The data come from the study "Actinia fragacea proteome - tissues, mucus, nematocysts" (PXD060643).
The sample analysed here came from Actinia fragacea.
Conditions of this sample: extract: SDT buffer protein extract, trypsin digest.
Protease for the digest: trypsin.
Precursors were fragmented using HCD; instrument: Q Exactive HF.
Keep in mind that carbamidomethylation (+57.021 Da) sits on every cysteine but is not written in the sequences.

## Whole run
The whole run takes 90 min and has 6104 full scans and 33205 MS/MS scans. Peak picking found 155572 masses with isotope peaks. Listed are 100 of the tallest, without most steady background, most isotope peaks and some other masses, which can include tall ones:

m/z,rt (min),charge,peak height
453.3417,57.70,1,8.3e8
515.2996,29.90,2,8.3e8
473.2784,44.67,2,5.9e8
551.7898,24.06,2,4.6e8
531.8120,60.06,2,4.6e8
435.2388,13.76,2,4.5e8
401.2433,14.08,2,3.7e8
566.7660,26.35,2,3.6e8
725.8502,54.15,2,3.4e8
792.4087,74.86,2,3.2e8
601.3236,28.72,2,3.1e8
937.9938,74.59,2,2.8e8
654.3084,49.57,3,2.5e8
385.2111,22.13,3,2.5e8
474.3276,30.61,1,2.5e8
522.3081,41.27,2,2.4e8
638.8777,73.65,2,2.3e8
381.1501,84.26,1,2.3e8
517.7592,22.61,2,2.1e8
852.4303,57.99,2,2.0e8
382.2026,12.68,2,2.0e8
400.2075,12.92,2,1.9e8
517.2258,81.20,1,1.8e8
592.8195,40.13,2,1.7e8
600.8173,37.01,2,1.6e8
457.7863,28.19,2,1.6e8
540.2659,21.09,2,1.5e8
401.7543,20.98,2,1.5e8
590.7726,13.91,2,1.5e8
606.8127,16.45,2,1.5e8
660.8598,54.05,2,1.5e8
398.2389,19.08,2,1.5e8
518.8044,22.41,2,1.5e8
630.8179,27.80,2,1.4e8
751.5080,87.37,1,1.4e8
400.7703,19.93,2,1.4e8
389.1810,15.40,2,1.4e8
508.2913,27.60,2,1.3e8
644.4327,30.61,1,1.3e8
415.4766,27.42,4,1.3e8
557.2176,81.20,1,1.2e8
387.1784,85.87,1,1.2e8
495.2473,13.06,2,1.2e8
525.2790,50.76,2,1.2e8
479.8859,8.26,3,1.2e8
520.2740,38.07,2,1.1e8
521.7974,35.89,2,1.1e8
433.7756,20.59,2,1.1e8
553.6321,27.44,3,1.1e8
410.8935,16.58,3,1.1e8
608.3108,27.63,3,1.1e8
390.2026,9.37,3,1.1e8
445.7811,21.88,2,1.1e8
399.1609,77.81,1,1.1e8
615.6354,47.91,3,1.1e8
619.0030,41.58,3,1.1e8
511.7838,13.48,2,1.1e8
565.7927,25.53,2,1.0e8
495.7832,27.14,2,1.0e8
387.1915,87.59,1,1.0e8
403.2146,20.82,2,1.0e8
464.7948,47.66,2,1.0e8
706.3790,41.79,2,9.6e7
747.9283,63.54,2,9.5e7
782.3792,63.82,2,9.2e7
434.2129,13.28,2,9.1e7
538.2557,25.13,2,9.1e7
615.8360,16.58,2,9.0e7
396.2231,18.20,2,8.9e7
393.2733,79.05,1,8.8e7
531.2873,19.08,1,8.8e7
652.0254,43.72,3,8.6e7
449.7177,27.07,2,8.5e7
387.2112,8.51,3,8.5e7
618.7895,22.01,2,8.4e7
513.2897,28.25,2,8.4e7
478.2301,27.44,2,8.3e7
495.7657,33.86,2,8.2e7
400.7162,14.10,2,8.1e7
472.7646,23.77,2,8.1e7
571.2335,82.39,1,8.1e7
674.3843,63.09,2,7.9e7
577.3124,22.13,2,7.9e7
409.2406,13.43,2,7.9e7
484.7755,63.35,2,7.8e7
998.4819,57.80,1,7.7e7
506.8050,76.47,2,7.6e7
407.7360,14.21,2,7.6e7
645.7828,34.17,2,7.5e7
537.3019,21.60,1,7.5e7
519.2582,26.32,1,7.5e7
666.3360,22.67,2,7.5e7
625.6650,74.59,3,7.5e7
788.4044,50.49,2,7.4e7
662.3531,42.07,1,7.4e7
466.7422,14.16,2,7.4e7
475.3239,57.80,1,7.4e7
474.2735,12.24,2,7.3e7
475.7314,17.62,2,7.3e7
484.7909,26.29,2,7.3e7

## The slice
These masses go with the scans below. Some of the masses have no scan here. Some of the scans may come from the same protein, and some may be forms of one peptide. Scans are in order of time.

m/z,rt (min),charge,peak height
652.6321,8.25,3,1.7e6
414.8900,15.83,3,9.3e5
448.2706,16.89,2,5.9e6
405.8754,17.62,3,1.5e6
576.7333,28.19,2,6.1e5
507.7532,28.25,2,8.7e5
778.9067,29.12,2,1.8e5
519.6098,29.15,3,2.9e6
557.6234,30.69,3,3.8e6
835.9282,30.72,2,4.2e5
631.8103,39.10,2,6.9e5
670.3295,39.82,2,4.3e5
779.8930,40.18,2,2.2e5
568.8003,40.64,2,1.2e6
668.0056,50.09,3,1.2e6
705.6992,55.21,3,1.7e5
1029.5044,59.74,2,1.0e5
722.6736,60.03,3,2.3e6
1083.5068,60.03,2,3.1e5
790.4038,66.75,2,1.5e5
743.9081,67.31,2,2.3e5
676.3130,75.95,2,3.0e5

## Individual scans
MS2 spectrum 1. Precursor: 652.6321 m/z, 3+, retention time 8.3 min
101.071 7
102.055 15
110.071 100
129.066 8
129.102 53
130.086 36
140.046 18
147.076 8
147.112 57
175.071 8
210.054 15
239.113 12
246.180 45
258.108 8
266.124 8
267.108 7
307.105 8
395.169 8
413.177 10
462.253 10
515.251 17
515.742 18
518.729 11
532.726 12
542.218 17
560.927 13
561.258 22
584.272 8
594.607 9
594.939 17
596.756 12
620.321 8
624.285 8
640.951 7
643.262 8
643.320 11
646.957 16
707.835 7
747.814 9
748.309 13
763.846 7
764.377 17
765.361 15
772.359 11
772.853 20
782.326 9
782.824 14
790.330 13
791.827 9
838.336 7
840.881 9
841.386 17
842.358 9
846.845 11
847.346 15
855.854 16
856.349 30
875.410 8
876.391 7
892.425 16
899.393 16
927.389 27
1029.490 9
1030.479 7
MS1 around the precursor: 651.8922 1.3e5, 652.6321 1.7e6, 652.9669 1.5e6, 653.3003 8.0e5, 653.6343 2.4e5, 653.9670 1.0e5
What each peak is: imm Q (101.071), imm E (102.055), imm H (110.071), y1-18 (129.102), y1-17 (130.086), a2 (147.076), y1 (147.112), b2 (175.071), int TH (239.113), y2 (246.180), b3-18 (258.108), int HQ (266.124), int HE (267.108), b4-18 (395.169), b4 (413.177), y4 (462.253), y9^2+ (515.251), b9^2+ (532.726), b5 (542.218), y14^3+ (560.927), y14^3+ M+1 (561.258), y15^3+ (594.607), y15^3+ M+1 (594.939), b10^2+ (596.756), b6 (643.262), prec-17^3+ (646.957), y12^2+ (707.835), b13^2+ (747.814), b13^2+ M+1 (748.309), y13-17^2+ (763.846), y7 (764.377), y13^2+ (772.359), b14-18^2+ (782.326), b14-17^2+ (782.824), b7 (790.330), y14^2+ (840.881), y14^2+ M+1 (841.386), b15-18^2+ (846.845), b15-17^2+ (847.346), b15^2+ (855.854), b15^2+ M+1 (856.349), y8-17 (875.410), y8 (892.425), a8 (899.393), b8 (927.389), y9 (1029.490)
Putative peptide: SSTHETFHHQTSNSEVK (prob. 99%)
Protein: Lethal(2) giant larvae protein homolog 1-like isoform X1 (LOC116296285, A0A6P8I5D4, Actinia tenebrosa)

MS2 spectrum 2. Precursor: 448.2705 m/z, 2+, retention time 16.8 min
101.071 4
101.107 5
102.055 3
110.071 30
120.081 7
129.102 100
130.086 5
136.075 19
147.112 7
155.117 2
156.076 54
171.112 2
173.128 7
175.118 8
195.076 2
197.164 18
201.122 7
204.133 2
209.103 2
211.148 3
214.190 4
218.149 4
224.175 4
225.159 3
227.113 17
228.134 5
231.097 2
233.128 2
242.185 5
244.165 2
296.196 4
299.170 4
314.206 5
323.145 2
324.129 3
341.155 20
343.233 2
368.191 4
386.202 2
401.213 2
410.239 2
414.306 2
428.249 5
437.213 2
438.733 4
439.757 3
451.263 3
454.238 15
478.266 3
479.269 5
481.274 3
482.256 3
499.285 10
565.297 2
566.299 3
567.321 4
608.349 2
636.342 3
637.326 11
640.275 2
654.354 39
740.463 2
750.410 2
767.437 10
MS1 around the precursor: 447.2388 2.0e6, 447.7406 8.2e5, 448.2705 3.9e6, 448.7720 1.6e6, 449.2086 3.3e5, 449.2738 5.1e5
What each peak is: a1 (101.107), imm H (110.071), y1 (156.076), int IS-28 (173.128), int IS (201.122), y2-18 (209.103), a2 (214.190), b2-18 (224.175), b2-17 (225.159), y2 (227.113), int IN (228.134), b2 (242.185), int ISI-18 (296.196), int INA (299.170), int ISI (314.206), y3-18 (323.145), y3-17 (324.129), y3 (341.155), int SIIN (428.249), y4-17 (437.213), prec-17^2+ (439.757), y4 (454.238), y5 (567.321), y6-18 (636.342), y6-17 (637.326), y6 (654.354), b7 (740.463), y7-17 (750.410), y7 (767.437)
Putative peptide: KISIINAH (prob. 99%)
Protein: Lethal(2) giant larvae protein homolog 1-like isoform X1 (LOC116296285, A0A6P8I5D4, Actinia tenebrosa)

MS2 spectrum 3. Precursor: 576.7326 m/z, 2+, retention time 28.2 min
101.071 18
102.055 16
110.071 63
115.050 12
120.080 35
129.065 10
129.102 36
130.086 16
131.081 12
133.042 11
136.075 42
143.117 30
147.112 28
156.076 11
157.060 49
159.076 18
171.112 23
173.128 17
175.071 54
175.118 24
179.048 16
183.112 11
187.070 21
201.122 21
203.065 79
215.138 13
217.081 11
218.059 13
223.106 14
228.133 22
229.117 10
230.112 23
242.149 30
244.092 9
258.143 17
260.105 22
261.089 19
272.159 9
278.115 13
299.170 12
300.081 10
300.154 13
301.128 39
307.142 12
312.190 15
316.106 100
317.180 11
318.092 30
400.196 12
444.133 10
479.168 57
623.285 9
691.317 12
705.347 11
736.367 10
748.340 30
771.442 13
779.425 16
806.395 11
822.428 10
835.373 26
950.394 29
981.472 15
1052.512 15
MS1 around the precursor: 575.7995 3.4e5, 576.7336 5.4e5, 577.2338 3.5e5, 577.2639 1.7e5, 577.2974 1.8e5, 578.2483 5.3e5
What each peak is: imm H (110.071), imm C(cam) (133.042), imm Y (136.075), a2 (175.071), y1 (179.048), b2 (203.065), int SGL (258.143), b3-18 (300.081), y2 (316.106), b3 (318.092), int VYH (400.196), b5-18 (444.133), y3 (479.168), y5 (691.317), y6 (748.340), y7 (835.373), y8 (950.394)
Putative peptide: SDDSGLVYHC (prob. 99%)
Protein: Lethal(2) giant larvae protein homolog 1-like isoform X1 (LOC116296285, A0A6P8I5D4, Actinia tenebrosa)

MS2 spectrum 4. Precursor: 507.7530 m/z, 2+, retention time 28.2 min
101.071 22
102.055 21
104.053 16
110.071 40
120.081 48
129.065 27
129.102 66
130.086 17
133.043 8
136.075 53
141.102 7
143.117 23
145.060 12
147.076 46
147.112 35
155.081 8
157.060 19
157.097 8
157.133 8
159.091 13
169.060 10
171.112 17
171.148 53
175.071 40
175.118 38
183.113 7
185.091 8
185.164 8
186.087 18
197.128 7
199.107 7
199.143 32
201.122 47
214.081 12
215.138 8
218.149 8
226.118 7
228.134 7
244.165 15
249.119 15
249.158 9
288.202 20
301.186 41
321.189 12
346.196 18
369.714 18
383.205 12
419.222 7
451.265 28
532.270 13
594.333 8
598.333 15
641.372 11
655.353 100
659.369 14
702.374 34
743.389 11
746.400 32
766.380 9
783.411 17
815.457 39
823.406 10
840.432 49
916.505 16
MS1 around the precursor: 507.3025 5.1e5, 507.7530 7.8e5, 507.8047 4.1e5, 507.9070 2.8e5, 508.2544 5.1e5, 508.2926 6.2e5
What each peak is: imm Q (101.071), imm F (120.081), imm Y (136.075), a2 (147.076), b2-18 (157.060), b2 (175.071), y1 (175.118), b3-18 (214.081), y2 (288.202), y3 (451.265), y4 (598.333), y5 (655.353), y6-17 (766.380), y6 (783.411), y7-17 (823.406), y7 (840.432)
Putative peptide: SSGQGFYLR (prob. 99%)
Protein: Lethal(2) giant larvae protein homolog 1-like isoform X1 (LOC116296285, A0A6P8I5D4, Actinia tenebrosa)

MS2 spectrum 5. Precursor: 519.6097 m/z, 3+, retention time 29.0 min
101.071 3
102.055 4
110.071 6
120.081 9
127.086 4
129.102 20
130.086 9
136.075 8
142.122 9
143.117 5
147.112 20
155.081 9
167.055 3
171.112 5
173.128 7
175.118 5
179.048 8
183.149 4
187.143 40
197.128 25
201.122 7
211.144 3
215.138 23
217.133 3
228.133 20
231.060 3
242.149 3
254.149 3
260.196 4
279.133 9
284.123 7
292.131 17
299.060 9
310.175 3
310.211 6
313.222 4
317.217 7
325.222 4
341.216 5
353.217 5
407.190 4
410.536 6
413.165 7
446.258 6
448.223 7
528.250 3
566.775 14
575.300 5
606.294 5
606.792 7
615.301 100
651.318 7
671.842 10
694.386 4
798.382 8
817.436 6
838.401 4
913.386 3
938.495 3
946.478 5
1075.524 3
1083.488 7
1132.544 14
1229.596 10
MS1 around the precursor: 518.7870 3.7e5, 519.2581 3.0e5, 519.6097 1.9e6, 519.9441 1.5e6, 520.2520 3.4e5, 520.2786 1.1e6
What each peak is: imm E (102.055), int PG-28 (127.086), y1-18 (129.102), y1-17 (130.086), int GL-28 (143.117), y1 (147.112), int PG (155.081), int GL (171.112), int LP-28 (183.149), a2 (187.143), b2-18 (197.128), int LP (211.144), b2 (215.138), y2 (260.196), int PGE (284.123), b3-18 (310.211), y3 (317.217), y11^3+ (410.536), int PGEE (413.165), y4 (446.258), y10^2+ (566.775), y5 (575.300), y11-18^2+ (606.294), y11-17^2+ (606.792), y11^2+ (615.301), y12^2+ (671.842), y7 (817.436), y8 (946.478), y9 (1075.524), y10 (1132.544), y11 (1229.596)
Putative peptide: ITLPGEENKEEGLK (prob. 99%)
Protein: Lethal(2) giant larvae protein homolog 1-like isoform X1 (LOC116296285, A0A6P8I5D4, Actinia tenebrosa)

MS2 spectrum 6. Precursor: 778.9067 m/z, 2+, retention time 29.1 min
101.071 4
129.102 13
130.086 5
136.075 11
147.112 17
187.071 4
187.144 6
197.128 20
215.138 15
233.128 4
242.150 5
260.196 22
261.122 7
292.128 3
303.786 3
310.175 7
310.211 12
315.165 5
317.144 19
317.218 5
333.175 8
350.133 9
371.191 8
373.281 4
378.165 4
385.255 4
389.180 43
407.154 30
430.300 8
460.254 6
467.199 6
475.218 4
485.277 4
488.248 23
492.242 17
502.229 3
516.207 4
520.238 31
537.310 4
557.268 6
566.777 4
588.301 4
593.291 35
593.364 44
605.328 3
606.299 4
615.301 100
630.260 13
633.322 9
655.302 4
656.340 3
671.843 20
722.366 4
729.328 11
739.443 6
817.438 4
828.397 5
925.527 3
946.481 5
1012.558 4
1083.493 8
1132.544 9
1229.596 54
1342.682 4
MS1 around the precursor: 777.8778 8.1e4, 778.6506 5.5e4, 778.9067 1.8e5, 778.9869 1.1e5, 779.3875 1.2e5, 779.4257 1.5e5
The same neutral mass as scan 5, at another charge and at about the same time. The peaks in common include that scan's y3, y7, y8, y10, y10^2+, y11, y11^2+ and y12^2+.
What each peak is: y1-18 (129.102), y1-17 (130.086), y1 (147.112), int GE (187.071), a2 (187.144), b2-18 (197.128), b2 (215.138), y2 (260.196), b3-18 (310.211), y3 (317.218), y10^2+ (566.777), y11-18^2+ (606.299), y11^2+ (615.301), int PGEENK (655.302), y12^2+ (671.843), y13^2+ (722.366), y7 (817.438), y8 (946.481), y10 (1132.544), y11 (1229.596), y12 (1342.682)
Putative peptide: ITLPGEENKEEGLK (prob. 99%)
Protein: Lethal(2) giant larvae protein homolog 1-like isoform X1 (LOC116296285, A0A6P8I5D4, Actinia tenebrosa)

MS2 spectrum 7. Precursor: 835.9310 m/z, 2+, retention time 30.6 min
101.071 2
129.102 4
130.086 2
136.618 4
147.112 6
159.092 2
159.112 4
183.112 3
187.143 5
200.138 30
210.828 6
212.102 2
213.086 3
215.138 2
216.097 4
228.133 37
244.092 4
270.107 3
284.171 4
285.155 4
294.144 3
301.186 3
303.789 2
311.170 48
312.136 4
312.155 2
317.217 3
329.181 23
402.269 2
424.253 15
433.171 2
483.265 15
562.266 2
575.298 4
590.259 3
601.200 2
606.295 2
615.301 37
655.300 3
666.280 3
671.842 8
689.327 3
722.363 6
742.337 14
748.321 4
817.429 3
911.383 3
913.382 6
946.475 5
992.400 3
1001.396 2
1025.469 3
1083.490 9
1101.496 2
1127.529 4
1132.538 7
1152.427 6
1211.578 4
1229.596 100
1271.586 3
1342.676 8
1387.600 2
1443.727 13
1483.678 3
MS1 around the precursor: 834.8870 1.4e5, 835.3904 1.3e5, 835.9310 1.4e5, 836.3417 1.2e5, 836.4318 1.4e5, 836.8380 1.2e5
Compared with scan 5, this peptide measures about 114.04 Da heavier. The peaks in common include that scan's y3, y5, y7, y8, y10, y11, y11^2+ and y12^2+. Moved by the same mass: that scan's b2 to 329.181 (b3 here).
What each peak is: y1-18 (129.102), y1-17 (130.086), y1 (147.112), int IT-28 (187.143), a2 (200.138), int IT (215.138), int EN-28 (216.097), b2 (228.133), int EN (244.092), a3 (301.186), b3-18 (311.170), b3-17 (312.155), y3 (317.217), b3 (329.181), b4-18 (424.253), y5 (575.298), y11-18^2+ (606.295), y11^2+ (615.301), int PGEENK (655.300), y12^2+ (671.842), y13^2+ (722.363), y7 (817.429), y8 (946.475), y10 (1132.538), y11-18 (1211.578), y11 (1229.596), y12 (1342.676), y13 (1443.727)
Putative peptide: NITLPGEENKEEGLK (prob. 99%)
Protein: Lethal(2) giant larvae protein homolog 1-like isoform X1 (LOC116296285, A0A6P8I5D4, Actinia tenebrosa)

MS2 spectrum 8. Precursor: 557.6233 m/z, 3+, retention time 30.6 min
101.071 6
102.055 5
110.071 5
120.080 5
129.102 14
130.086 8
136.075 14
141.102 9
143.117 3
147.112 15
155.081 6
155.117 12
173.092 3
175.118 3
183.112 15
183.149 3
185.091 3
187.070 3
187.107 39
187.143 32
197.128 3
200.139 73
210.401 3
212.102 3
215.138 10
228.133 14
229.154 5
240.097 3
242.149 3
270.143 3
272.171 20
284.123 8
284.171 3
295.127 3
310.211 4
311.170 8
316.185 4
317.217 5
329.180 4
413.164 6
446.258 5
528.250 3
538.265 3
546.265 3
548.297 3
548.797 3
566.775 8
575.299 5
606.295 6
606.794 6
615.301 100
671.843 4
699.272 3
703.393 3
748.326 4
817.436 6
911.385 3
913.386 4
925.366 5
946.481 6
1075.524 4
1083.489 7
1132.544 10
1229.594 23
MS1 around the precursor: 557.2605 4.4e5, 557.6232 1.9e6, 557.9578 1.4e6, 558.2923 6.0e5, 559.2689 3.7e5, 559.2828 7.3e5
Same neutral mass as scan 7, in a different charge state and at about the same time. The peaks in common include scan 7's y3, y5, y7, y8, y10, y11, y11^2+ and y12^2+.
What each peak is: imm E (102.055), y1-18 (129.102), y1-17 (130.086), y1 (147.112), int PG (155.081), int GE (187.070), int IT-28 (187.143), int IT-18 (197.128), a2 (200.139), int IT (215.138), b2 (228.133), int PGE (284.123), b3-18 (311.170), y3 (317.217), b3 (329.180), int PGEE (413.164), y4 (446.258), y9^2+ (538.265), y10^2+ (566.775), y5 (575.299), y11-18^2+ (606.295), y11-18^2+ M+1 (606.794), y11^2+ (615.301), y12^2+ (671.843), y6 (703.393), y7 (817.436), y8 (946.481), y9 (1075.524), y10 (1132.544), y11 (1229.594)
Putative peptide: NITLPGEENKEEGLK (prob. 99%)
Protein: Lethal(2) giant larvae protein homolog 1-like isoform X1 (LOC116296285, A0A6P8I5D4, Actinia tenebrosa)

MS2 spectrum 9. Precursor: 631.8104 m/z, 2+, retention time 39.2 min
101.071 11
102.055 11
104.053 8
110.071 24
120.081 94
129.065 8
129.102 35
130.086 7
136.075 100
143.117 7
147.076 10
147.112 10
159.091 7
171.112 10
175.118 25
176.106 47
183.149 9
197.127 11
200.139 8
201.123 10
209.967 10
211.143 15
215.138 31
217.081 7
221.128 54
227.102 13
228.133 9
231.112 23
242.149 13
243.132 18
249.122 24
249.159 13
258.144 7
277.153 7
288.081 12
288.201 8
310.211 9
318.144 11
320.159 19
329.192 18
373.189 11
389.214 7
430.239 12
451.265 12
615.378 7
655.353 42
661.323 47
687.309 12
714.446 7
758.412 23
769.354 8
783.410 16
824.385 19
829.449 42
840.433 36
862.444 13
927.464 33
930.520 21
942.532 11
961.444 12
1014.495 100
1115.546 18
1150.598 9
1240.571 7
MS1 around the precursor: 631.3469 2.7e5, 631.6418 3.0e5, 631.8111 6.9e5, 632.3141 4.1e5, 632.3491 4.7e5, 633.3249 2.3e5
Compared with scan 4, this peptide measures about 248.11 Da heavier. Recurring here: scan 4's y1, y2, y3, y5, y6 and y7.
What each peak is: imm Q (101.071), imm F (120.081), imm Y (136.075), y1 (175.118), a2 (221.128), b2-18 (231.112), b2 (249.122), int YL-28 (249.159), int YL (277.153), y2 (288.201), b3-18 (318.144), y3 (451.265), y5 (655.353), y6 (783.410), y7 (840.433), y8 (927.464), y9 (1014.495), y10 (1115.546)
Putative peptide: FTSSGQGFYLR (prob. 99%)
Protein: Lethal(2) giant larvae protein homolog 1-like isoform X1 (LOC116296285, A0A6P8I5D4, Actinia tenebrosa)

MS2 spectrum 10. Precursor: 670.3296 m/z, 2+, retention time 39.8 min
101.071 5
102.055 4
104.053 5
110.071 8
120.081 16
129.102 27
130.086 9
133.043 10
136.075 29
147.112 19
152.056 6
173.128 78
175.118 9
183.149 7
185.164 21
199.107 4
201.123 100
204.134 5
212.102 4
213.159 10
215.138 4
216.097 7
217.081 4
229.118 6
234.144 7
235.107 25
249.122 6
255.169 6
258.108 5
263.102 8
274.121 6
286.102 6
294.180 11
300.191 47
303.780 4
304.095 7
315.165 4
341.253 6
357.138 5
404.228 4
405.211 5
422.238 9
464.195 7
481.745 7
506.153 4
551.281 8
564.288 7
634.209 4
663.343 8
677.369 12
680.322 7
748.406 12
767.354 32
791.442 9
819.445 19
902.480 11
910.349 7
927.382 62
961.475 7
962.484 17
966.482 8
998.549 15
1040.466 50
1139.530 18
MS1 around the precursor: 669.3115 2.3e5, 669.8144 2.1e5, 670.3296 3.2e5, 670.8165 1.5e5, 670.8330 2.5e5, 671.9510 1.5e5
What each peak is: imm Q (101.071), imm E (102.055), imm F (120.081), y1-18 (129.102), y1-17 (130.086), imm C(cam) (133.043), y1 (147.112), a2 (173.128), int LV-28 (185.164), b2 (201.123), int LV (213.159), int SE (217.081), int EQ (258.108), int IC (274.121), y2 (294.180), b3 (300.191), y3-18 (404.228), y3-17 (405.211), y3 (422.238), y7^2+ (464.195), int CSEE (506.153), y4 (551.281), y5 (680.322), y6 (767.354), y7-17 (910.349), y7 (927.382), y8 (1040.466), y9 (1139.530)
Putative peptide: SLVICSEEQFK (prob. 99%)
Protein: Lethal(2) giant larvae protein homolog 1-like isoform X1 (LOC116296285, A0A6P8I5D4, Actinia tenebrosa)

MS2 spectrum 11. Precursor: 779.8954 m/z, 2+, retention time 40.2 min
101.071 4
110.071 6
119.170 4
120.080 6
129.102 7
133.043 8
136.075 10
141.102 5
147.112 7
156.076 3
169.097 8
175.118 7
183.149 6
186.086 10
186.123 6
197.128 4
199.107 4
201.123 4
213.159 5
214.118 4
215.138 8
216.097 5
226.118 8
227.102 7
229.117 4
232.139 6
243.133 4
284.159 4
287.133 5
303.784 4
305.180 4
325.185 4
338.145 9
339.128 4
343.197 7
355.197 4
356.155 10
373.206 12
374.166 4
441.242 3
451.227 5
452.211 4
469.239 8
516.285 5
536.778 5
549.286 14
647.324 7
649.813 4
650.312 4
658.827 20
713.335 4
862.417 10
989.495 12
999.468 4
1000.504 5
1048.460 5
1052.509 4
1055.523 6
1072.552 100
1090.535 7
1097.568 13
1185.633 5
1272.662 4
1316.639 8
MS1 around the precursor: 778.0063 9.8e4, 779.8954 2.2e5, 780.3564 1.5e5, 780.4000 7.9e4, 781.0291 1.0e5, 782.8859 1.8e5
What each peak is: imm Q (101.071), y1 (175.118), b2 (186.086), int GGV (214.118), b3 (287.133), int PLN (325.185), b4-18 (356.155), b4 (374.166), b5-18 (469.239), y5 (516.285), y10^2+ (536.778), y6 (647.324), y8 (862.417), y10-17 (1055.523), y10 (1072.552), y11 (1185.633), y12 (1272.662)
Putative peptide: ANTSLPLNTMGGVQR (prob. 90%)
Protein: AP complex subunit beta (LOC116292641, A0A6P8HJ22, Actinia tenebrosa)

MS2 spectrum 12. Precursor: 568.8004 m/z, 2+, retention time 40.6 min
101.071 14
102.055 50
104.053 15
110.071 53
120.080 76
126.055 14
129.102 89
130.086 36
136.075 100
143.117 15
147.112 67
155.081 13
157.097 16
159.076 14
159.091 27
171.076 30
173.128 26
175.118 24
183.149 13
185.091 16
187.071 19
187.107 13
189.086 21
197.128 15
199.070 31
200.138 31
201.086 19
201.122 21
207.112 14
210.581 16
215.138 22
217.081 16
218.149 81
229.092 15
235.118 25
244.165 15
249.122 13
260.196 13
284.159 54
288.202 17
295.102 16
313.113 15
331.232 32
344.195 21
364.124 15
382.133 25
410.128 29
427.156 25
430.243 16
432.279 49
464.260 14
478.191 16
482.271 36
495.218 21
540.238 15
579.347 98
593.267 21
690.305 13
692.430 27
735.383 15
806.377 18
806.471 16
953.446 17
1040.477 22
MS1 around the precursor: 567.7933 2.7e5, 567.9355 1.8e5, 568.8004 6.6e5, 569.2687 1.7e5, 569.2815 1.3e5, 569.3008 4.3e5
What each peak is: a1 (102.055), imm F (120.080), y1-18 (129.102), y1-17 (130.086), y1 (147.112), a2 (189.086), b2-18 (199.070), y2-18 (200.138), y2-17 (201.122), b2 (217.081), y2 (218.149), b3-18 (313.113), y3 (331.232), b4-18 (427.156), y4 (432.279), b5-18 (540.238), y5 (579.347), y6 (692.430), y7 (806.471)
Putative peptide: ESNNIFTIAK (prob. 99%)
Protein: AP complex subunit beta (LOC116292641, A0A6P8HJ22, Actinia tenebrosa)

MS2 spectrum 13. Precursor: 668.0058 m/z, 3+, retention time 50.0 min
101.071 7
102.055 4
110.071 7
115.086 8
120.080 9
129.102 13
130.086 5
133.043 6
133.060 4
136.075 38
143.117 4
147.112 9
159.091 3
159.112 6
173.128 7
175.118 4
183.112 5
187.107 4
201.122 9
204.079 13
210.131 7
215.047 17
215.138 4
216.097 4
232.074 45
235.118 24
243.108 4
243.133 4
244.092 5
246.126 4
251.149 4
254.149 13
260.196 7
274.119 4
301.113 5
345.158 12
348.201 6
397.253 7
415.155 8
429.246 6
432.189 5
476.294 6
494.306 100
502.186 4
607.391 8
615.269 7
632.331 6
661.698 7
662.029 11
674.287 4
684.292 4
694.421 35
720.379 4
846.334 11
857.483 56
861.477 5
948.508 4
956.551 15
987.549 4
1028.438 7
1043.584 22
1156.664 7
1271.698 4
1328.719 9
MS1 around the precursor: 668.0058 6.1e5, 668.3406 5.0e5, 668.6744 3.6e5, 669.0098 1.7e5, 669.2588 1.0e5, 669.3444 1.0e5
What each peak is: imm Q (101.071), imm H (110.071), y1-18 (129.102), y1-17 (130.086), imm C(cam) (133.043), imm Y (136.075), y1 (147.112), int SV-28 (159.112), int LS-28 (173.128), int LS-18 (183.112), int SV (187.107), int LS (201.122), a2 (204.079), b2 (232.074), int PH (235.118), int NQ (243.108), int CL-28 (246.126), int HL (251.149), y2 (260.196), int CL (274.119), int QGD (301.113), b3 (345.158), int IPH (348.201), y3 (397.253), int NQGD (415.155), y7^2+ (429.246), b4 (432.189), y4-18 (476.294), y4 (494.306), y5 (607.391), b6 (674.287), y6 (694.421), y13-17^2+ (720.379), b8 (846.334), y7 (857.483), y8 (956.551), b10-18 (1028.438), y9 (1043.584), y10 (1156.664), y11 (1271.698), y12 (1328.719)
Putative peptide: ACLSNQGDLSVYSIPHLK (prob. 99%)
Protein: Lethal(2) giant larvae protein homolog 1-like isoform X1 (LOC116296285, A0A6P8I5D4, Actinia tenebrosa)

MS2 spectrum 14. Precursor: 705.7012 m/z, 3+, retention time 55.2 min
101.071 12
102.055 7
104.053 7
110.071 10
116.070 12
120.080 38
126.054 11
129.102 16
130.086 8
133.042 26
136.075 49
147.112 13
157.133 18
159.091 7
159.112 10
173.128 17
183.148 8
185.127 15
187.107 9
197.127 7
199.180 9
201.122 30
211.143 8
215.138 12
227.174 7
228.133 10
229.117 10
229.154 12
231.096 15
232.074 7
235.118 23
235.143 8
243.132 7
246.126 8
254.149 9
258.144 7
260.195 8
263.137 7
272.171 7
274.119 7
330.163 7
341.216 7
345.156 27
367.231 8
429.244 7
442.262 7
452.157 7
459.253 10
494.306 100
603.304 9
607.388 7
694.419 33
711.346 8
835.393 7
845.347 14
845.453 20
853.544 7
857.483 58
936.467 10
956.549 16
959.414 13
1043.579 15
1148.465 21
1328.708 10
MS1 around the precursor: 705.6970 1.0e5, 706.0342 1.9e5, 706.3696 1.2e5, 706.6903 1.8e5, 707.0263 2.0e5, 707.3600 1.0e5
Relative to scan 13, this peptide measures about 113.09 Da heavier. The peaks in common include that scan's y4, y5, y6, y7, y7^2+, y8, y9 and y12. Shifted by that mass: scan 13's b2 to 345.156 (b3 here), b8 to 959.414 (b9 here).
What each peak is: imm Q (101.071), imm H (110.071), y1-18 (129.102), y1-17 (130.086), imm C(cam) (133.042), imm Y (136.075), y1 (147.112), a2 (157.133), int SV-28 (159.112), int LS-28 (173.128), int IP-28 (183.148), b2 (185.127), int SV (187.107), int LS (201.122), int IP (211.143), int DL (229.117), int AC (232.074), int PH (235.118), int VY-28 (235.143), int CL-28 (246.126), y2 (260.195), int VY (263.137), int CL (274.119), b3 (345.156), y7^2+ (429.244), y4 (494.306), y5 (607.388), y6 (694.419), y7 (857.483), y8 (956.549), b9 (959.414), y9 (1043.579), y12 (1328.708)
Putative peptide: LACLSNQGDLSVYSIPHLK (prob. 99%)
Protein: Lethal(2) giant larvae protein homolog 1-like isoform X1 (LOC116296285, A0A6P8I5D4, Actinia tenebrosa)

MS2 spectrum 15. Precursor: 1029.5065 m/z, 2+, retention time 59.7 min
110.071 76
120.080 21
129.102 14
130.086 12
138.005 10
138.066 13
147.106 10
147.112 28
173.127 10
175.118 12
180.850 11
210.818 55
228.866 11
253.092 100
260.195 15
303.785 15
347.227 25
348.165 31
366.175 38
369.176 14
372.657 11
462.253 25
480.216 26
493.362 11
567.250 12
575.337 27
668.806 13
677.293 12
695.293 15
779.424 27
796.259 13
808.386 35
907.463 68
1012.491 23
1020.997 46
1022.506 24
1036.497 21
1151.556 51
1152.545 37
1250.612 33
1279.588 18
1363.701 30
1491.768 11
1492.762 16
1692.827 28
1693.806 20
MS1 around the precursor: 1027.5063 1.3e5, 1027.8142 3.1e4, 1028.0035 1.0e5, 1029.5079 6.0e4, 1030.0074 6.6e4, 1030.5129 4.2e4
What each peak is: imm H (110.071), imm F (120.080), y1-18 (129.102), y1-17 (130.086), y1 (147.112), b2 (253.092), y2 (260.195), y3 (347.227), b3-18 (348.165), b3 (366.175), y4 (462.253), b4 (480.216), b5 (567.250), y5 (575.337), b12^2+ (668.806), b6-18 (677.293), y7 (779.424), b7 (808.386), b8 (907.463), prec-17^2+ (1020.997), y9 (1022.506), b9 (1036.497), y10 (1151.556), y11 (1250.612), b11 (1279.588), y12 (1363.701), y13 (1491.768), y13 M+1 (1492.762), y15 (1692.827)
Putative peptide: HDINSQLVEDQGFLDSLK (prob. 99%)
Protein: AP complex subunit beta (LOC116292641, A0A6P8HJ22, Actinia tenebrosa)

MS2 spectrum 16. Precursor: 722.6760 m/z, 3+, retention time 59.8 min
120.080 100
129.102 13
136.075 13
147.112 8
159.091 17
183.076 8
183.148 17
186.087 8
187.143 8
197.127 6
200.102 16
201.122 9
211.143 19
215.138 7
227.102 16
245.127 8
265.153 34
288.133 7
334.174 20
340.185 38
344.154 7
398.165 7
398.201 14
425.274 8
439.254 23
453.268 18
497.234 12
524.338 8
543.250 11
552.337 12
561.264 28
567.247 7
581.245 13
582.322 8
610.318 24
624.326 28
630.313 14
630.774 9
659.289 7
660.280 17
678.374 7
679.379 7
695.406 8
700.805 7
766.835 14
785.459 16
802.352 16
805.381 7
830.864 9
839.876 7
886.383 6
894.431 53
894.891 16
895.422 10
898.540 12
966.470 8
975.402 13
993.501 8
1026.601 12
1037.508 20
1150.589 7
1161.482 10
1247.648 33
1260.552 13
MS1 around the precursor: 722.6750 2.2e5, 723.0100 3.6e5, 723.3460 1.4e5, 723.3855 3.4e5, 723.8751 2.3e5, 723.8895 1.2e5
What each peak is: imm F (120.080), imm W (159.091), y2 (265.153), int GTNA (344.154), b10^2+ (581.245), b11^2+ (630.774), b12^2+ (659.289), b6 (660.280), b13-18^2+ (700.805), b14^2+ (766.835), b15^2+ (802.352), b16^2+ (830.864), b17-17^2+ (886.383), b17^2+ (894.891), b9 (975.402), b10 (1161.482), b11 (1260.552)
Putative peptide: DGVHHNPSMWVGTNAGQIFV (prob. 99%)
Protein: Lethal(2) giant larvae protein homolog 1-like isoform X1 (LOC116296285, A0A6P8I5D4, Actinia tenebrosa)

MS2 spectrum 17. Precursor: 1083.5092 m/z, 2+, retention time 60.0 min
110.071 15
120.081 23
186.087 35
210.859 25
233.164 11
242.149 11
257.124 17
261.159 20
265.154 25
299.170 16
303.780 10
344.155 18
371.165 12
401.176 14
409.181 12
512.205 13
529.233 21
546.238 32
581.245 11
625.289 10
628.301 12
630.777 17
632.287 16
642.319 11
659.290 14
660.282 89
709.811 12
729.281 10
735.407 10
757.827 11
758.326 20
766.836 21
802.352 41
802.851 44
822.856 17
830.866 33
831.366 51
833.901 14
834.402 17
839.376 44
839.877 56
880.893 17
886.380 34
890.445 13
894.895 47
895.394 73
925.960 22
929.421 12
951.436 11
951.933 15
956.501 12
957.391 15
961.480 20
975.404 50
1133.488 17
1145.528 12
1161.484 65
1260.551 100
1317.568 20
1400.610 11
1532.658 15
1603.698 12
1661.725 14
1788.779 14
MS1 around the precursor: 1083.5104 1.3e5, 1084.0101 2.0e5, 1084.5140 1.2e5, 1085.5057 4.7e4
The same neutral mass as scan 16, in a different charge state and at about the same time. The peaks in common include scan 16's b11, b11^2+, b12^2+, b14^2+, b15^2+, b16^2+, b17^2+ and y2.
What each peak is: imm H (110.071), imm F (120.081), int NA (186.087), int IF-28 (233.164), int QI (242.149), int AGQ (257.124), int IF (261.159), y2 (265.154), int GQI (299.170), int GTNA (344.155), int NAGQ (371.165), b4 (409.181), b5 (546.238), b10^2+ (581.245), b11^2+ (630.777), a6 (632.287), b12^2+ (659.290), b6 (660.282), b13^2+ (709.811), b14-18^2+ (757.827), b14-17^2+ (758.326), b14^2+ (766.836), b15^2+ (802.352), b15^2+ M+1 (802.851), b16^2+ (830.866), b16^2+ M+1 (831.366), b17-17^2+ (886.380), b17^2+ (894.895), b17^2+ M+1 (895.394), b18^2+ (951.436), b18^2+ M+1 (951.933), b9-18 (957.391), b9 (975.404), a10 (1133.488), b10 (1161.484), b11 (1260.551), b12 (1317.568), b13-18 (1400.610), b14 (1532.658), b15 (1603.698), b17 (1788.779)
Putative peptide: DGVHHNPSMWVGTNAGQIFV (prob. 99%)
Protein: Lethal(2) giant larvae protein homolog 1-like isoform X1 (LOC116296285, A0A6P8I5D4, Actinia tenebrosa)

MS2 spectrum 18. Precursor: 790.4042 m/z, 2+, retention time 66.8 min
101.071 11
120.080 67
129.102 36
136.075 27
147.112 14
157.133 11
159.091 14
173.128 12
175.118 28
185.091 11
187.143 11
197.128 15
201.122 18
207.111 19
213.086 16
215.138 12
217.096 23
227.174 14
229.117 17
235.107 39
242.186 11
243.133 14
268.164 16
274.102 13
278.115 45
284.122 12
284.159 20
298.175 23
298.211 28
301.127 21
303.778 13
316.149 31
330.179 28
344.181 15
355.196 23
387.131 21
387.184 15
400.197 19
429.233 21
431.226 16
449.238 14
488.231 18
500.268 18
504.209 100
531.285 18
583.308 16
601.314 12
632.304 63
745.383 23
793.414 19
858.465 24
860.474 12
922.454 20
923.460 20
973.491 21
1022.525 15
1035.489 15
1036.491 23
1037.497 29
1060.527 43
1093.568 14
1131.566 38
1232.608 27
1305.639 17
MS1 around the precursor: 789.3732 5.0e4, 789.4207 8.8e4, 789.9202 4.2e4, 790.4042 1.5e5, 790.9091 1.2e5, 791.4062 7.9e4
What each peak is: imm F (120.080), int SL-28 (173.128), int LT-28 (187.143), int LT-18 (197.128), int SL (201.122), a2 (207.111), int LT (215.138), b2-18 (217.096), int LL (227.174), int DL (229.117), b2 (235.107), int LK (242.186), int ASD (274.102), y2 (278.115), int SDL (316.149), b3-18 (330.179), int KPE (355.196), int PEC (387.131), int ASDL (387.184), int SDLL (429.233), b4-18 (431.226), b4 (449.238), y4 (504.209), y5 (632.304), y6 (745.383), y7 (858.465), y8 (973.491), y9 (1060.527), y10 (1131.566), y11 (1232.608)
Putative peptide: FSLTASDLLKPECV (prob. 99%)
Protein: Lethal(2) giant larvae protein homolog 1-like isoform X1 (LOC116296285, A0A6P8I5D4, Actinia tenebrosa)

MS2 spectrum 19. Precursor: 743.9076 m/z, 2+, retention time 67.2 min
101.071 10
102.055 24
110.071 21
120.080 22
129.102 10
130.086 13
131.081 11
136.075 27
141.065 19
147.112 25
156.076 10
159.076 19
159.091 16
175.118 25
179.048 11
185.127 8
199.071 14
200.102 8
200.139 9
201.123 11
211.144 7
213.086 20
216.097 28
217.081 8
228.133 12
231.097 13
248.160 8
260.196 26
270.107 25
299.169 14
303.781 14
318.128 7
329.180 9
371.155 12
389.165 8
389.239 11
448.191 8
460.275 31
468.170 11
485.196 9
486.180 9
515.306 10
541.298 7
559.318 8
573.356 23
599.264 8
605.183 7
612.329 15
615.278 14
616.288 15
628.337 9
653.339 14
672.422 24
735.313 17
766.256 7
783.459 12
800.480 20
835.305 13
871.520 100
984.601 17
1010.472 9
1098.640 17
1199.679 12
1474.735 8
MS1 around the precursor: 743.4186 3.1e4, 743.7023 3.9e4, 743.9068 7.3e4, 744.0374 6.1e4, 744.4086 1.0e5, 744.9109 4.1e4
What each peak is: imm Q (101.071), imm E (102.055), y1-18 (129.102), y1-17 (130.086), a2 (131.081), b2-18 (141.065), y1 (147.112), b2 (159.076), int IA (185.127), int SE-18 (199.071), int AQ (200.102), int NI-28 (200.139), int ET-18 (213.086), int TN (216.097), int SE (217.081), int NI (228.133), int ET (231.097), y2 (260.196), b3-18 (270.107), int NIA (299.169), int SET (318.128), int TNI (329.180), b4-18 (371.155), b4 (389.165), y3 (389.239), y4 (460.275), b5-18 (485.196), b5-17 (486.180), y5 (573.356), b6-17 (599.264), b6 (616.288), y6 (672.422), y7-17 (783.459), y7 (800.480), y8 (871.520), y9 (984.601), y10 (1098.640), y11 (1199.679)
Putative peptide: ASETNIAQVLAELK (prob. 99%)
Protein: AP complex subunit beta (LOC116292641, A0A6P8HJ22, Actinia tenebrosa)

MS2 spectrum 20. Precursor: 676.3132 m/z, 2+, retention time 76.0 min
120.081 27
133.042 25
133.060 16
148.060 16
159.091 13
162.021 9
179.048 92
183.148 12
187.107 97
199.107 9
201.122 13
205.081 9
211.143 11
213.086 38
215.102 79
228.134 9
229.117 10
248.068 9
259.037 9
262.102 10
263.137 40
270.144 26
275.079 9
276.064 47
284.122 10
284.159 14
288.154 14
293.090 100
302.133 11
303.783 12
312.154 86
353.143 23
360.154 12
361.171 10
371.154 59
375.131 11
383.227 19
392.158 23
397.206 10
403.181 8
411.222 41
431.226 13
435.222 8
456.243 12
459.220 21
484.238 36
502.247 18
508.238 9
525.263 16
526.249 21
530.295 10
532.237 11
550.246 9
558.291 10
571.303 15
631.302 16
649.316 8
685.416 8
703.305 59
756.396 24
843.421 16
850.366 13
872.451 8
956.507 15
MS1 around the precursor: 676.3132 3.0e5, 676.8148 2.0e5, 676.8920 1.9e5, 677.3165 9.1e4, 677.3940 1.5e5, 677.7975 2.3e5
What each peak is: imm F (120.081), imm C(cam) (133.042), y1 (179.048), a2 (187.107), int SL (201.122), int PD (213.086), b2 (215.102), int SSL-18 (270.144), y2-18 (275.079), y2-17 (276.064), b3-18 (284.122), int SSL (288.154), y2 (293.090), b3 (302.133), int PDV (312.154), int FPD (360.154), b4-18 (371.154), y3-17 (375.131), y3 (392.158), int PDVV (411.222), int SSLF (435.222), int FPDV (459.220), b5-18 (484.238), b5 (502.247), int PDVVN (525.263), b6-18 (631.302), b6 (649.316), y6 (703.305), y7 (850.366)
Putative peptide: DVSSLFPDVVNC (prob. 99%)
Protein: AP complex subunit beta (LOC116292641, A0A6P8HJ22, Actinia tenebrosa)

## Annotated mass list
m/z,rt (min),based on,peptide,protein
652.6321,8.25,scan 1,SSTHETFHHQTSNSEVK,Lethal(2) giant larvae protein homolog 1-like isoform X1 (A0A6P8I5D4)
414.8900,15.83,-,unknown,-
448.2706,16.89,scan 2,KISIINAH,Lethal(2) giant larvae protein homolog 1-like isoform X1 (A0A6P8I5D4)
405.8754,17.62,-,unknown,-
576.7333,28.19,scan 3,SDDSGLVYHC,Lethal(2) giant larvae protein homolog 1-like isoform X1 (A0A6P8I5D4)
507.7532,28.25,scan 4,SSGQGFYLR,Lethal(2) giant larvae protein homolog 1-like isoform X1 (A0A6P8I5D4)
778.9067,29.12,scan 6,ITLPGEENKEEGLK,Lethal(2) giant larvae protein homolog 1-like isoform X1 (A0A6P8I5D4)
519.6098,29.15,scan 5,ITLPGEENKEEGLK,Lethal(2) giant larvae protein homolog 1-like isoform X1 (A0A6P8I5D4)
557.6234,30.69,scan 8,NITLPGEENKEEGLK,Lethal(2) giant larvae protein homolog 1-like isoform X1 (A0A6P8I5D4)
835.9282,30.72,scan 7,NITLPGEENKEEGLK,Lethal(2) giant larvae protein homolog 1-like isoform X1 (A0A6P8I5D4)
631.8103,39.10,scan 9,FTSSGQGFYLR,Lethal(2) giant larvae protein homolog 1-like isoform X1 (A0A6P8I5D4)
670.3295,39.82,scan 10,SLVICSEEQFK,Lethal(2) giant larvae protein homolog 1-like isoform X1 (A0A6P8I5D4)
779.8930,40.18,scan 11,ANTSLPLNTMGGVQR,AP complex subunit beta (A0A6P8HJ22)
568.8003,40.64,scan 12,ESNNIFTIAK,AP complex subunit beta (A0A6P8HJ22)
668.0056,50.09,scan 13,ACLSNQGDLSVYSIPHLK,Lethal(2) giant larvae protein homolog 1-like isoform X1 (A0A6P8I5D4)
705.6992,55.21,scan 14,LACLSNQGDLSVYSIPHLK,Lethal(2) giant larvae protein homolog 1-like isoform X1 (A0A6P8I5D4)
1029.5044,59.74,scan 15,HDINSQLVEDQGFLDSLK,AP complex subunit beta (A0A6P8HJ22)
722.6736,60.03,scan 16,DGVHHNPSMWVGTNAGQIFV,Lethal(2) giant larvae protein homolog 1-like isoform X1 (A0A6P8I5D4)
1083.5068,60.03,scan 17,DGVHHNPSMWVGTNAGQIFV,Lethal(2) giant larvae protein homolog 1-like isoform X1 (A0A6P8I5D4)
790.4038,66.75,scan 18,FSLTASDLLKPECV,Lethal(2) giant larvae protein homolog 1-like isoform X1 (A0A6P8I5D4)
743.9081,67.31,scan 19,ASETNIAQVLAELK,AP complex subunit beta (A0A6P8HJ22)
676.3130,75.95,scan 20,DVSSLFPDVVNC,AP complex subunit beta (A0A6P8HJ22)

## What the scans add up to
- Scans 1, 2, 3, 4, 5, 6, 7, 8, 9, 10, 13, 14, 16, 17 and 18: 12 peptides of Lethal(2) giant larvae protein homolog 1-like isoform X1 (LOC116296285, A0A6P8I5D4, Actinia tenebrosa). These scans cover residues 713-732, 734-748, 795-805, 830-837, 840-868, 889-899, 907-920 and 1057-1073 of its 1192 residues.
- Scans 11, 12, 15, 19 and 20: 5 peptides of AP complex subunit beta (LOC116292641, A0A6P8HJ22, Actinia tenebrosa). These scans cover residues 46-57, 149-166, 347-360, 784-798 and 871-880 of its 939 residues.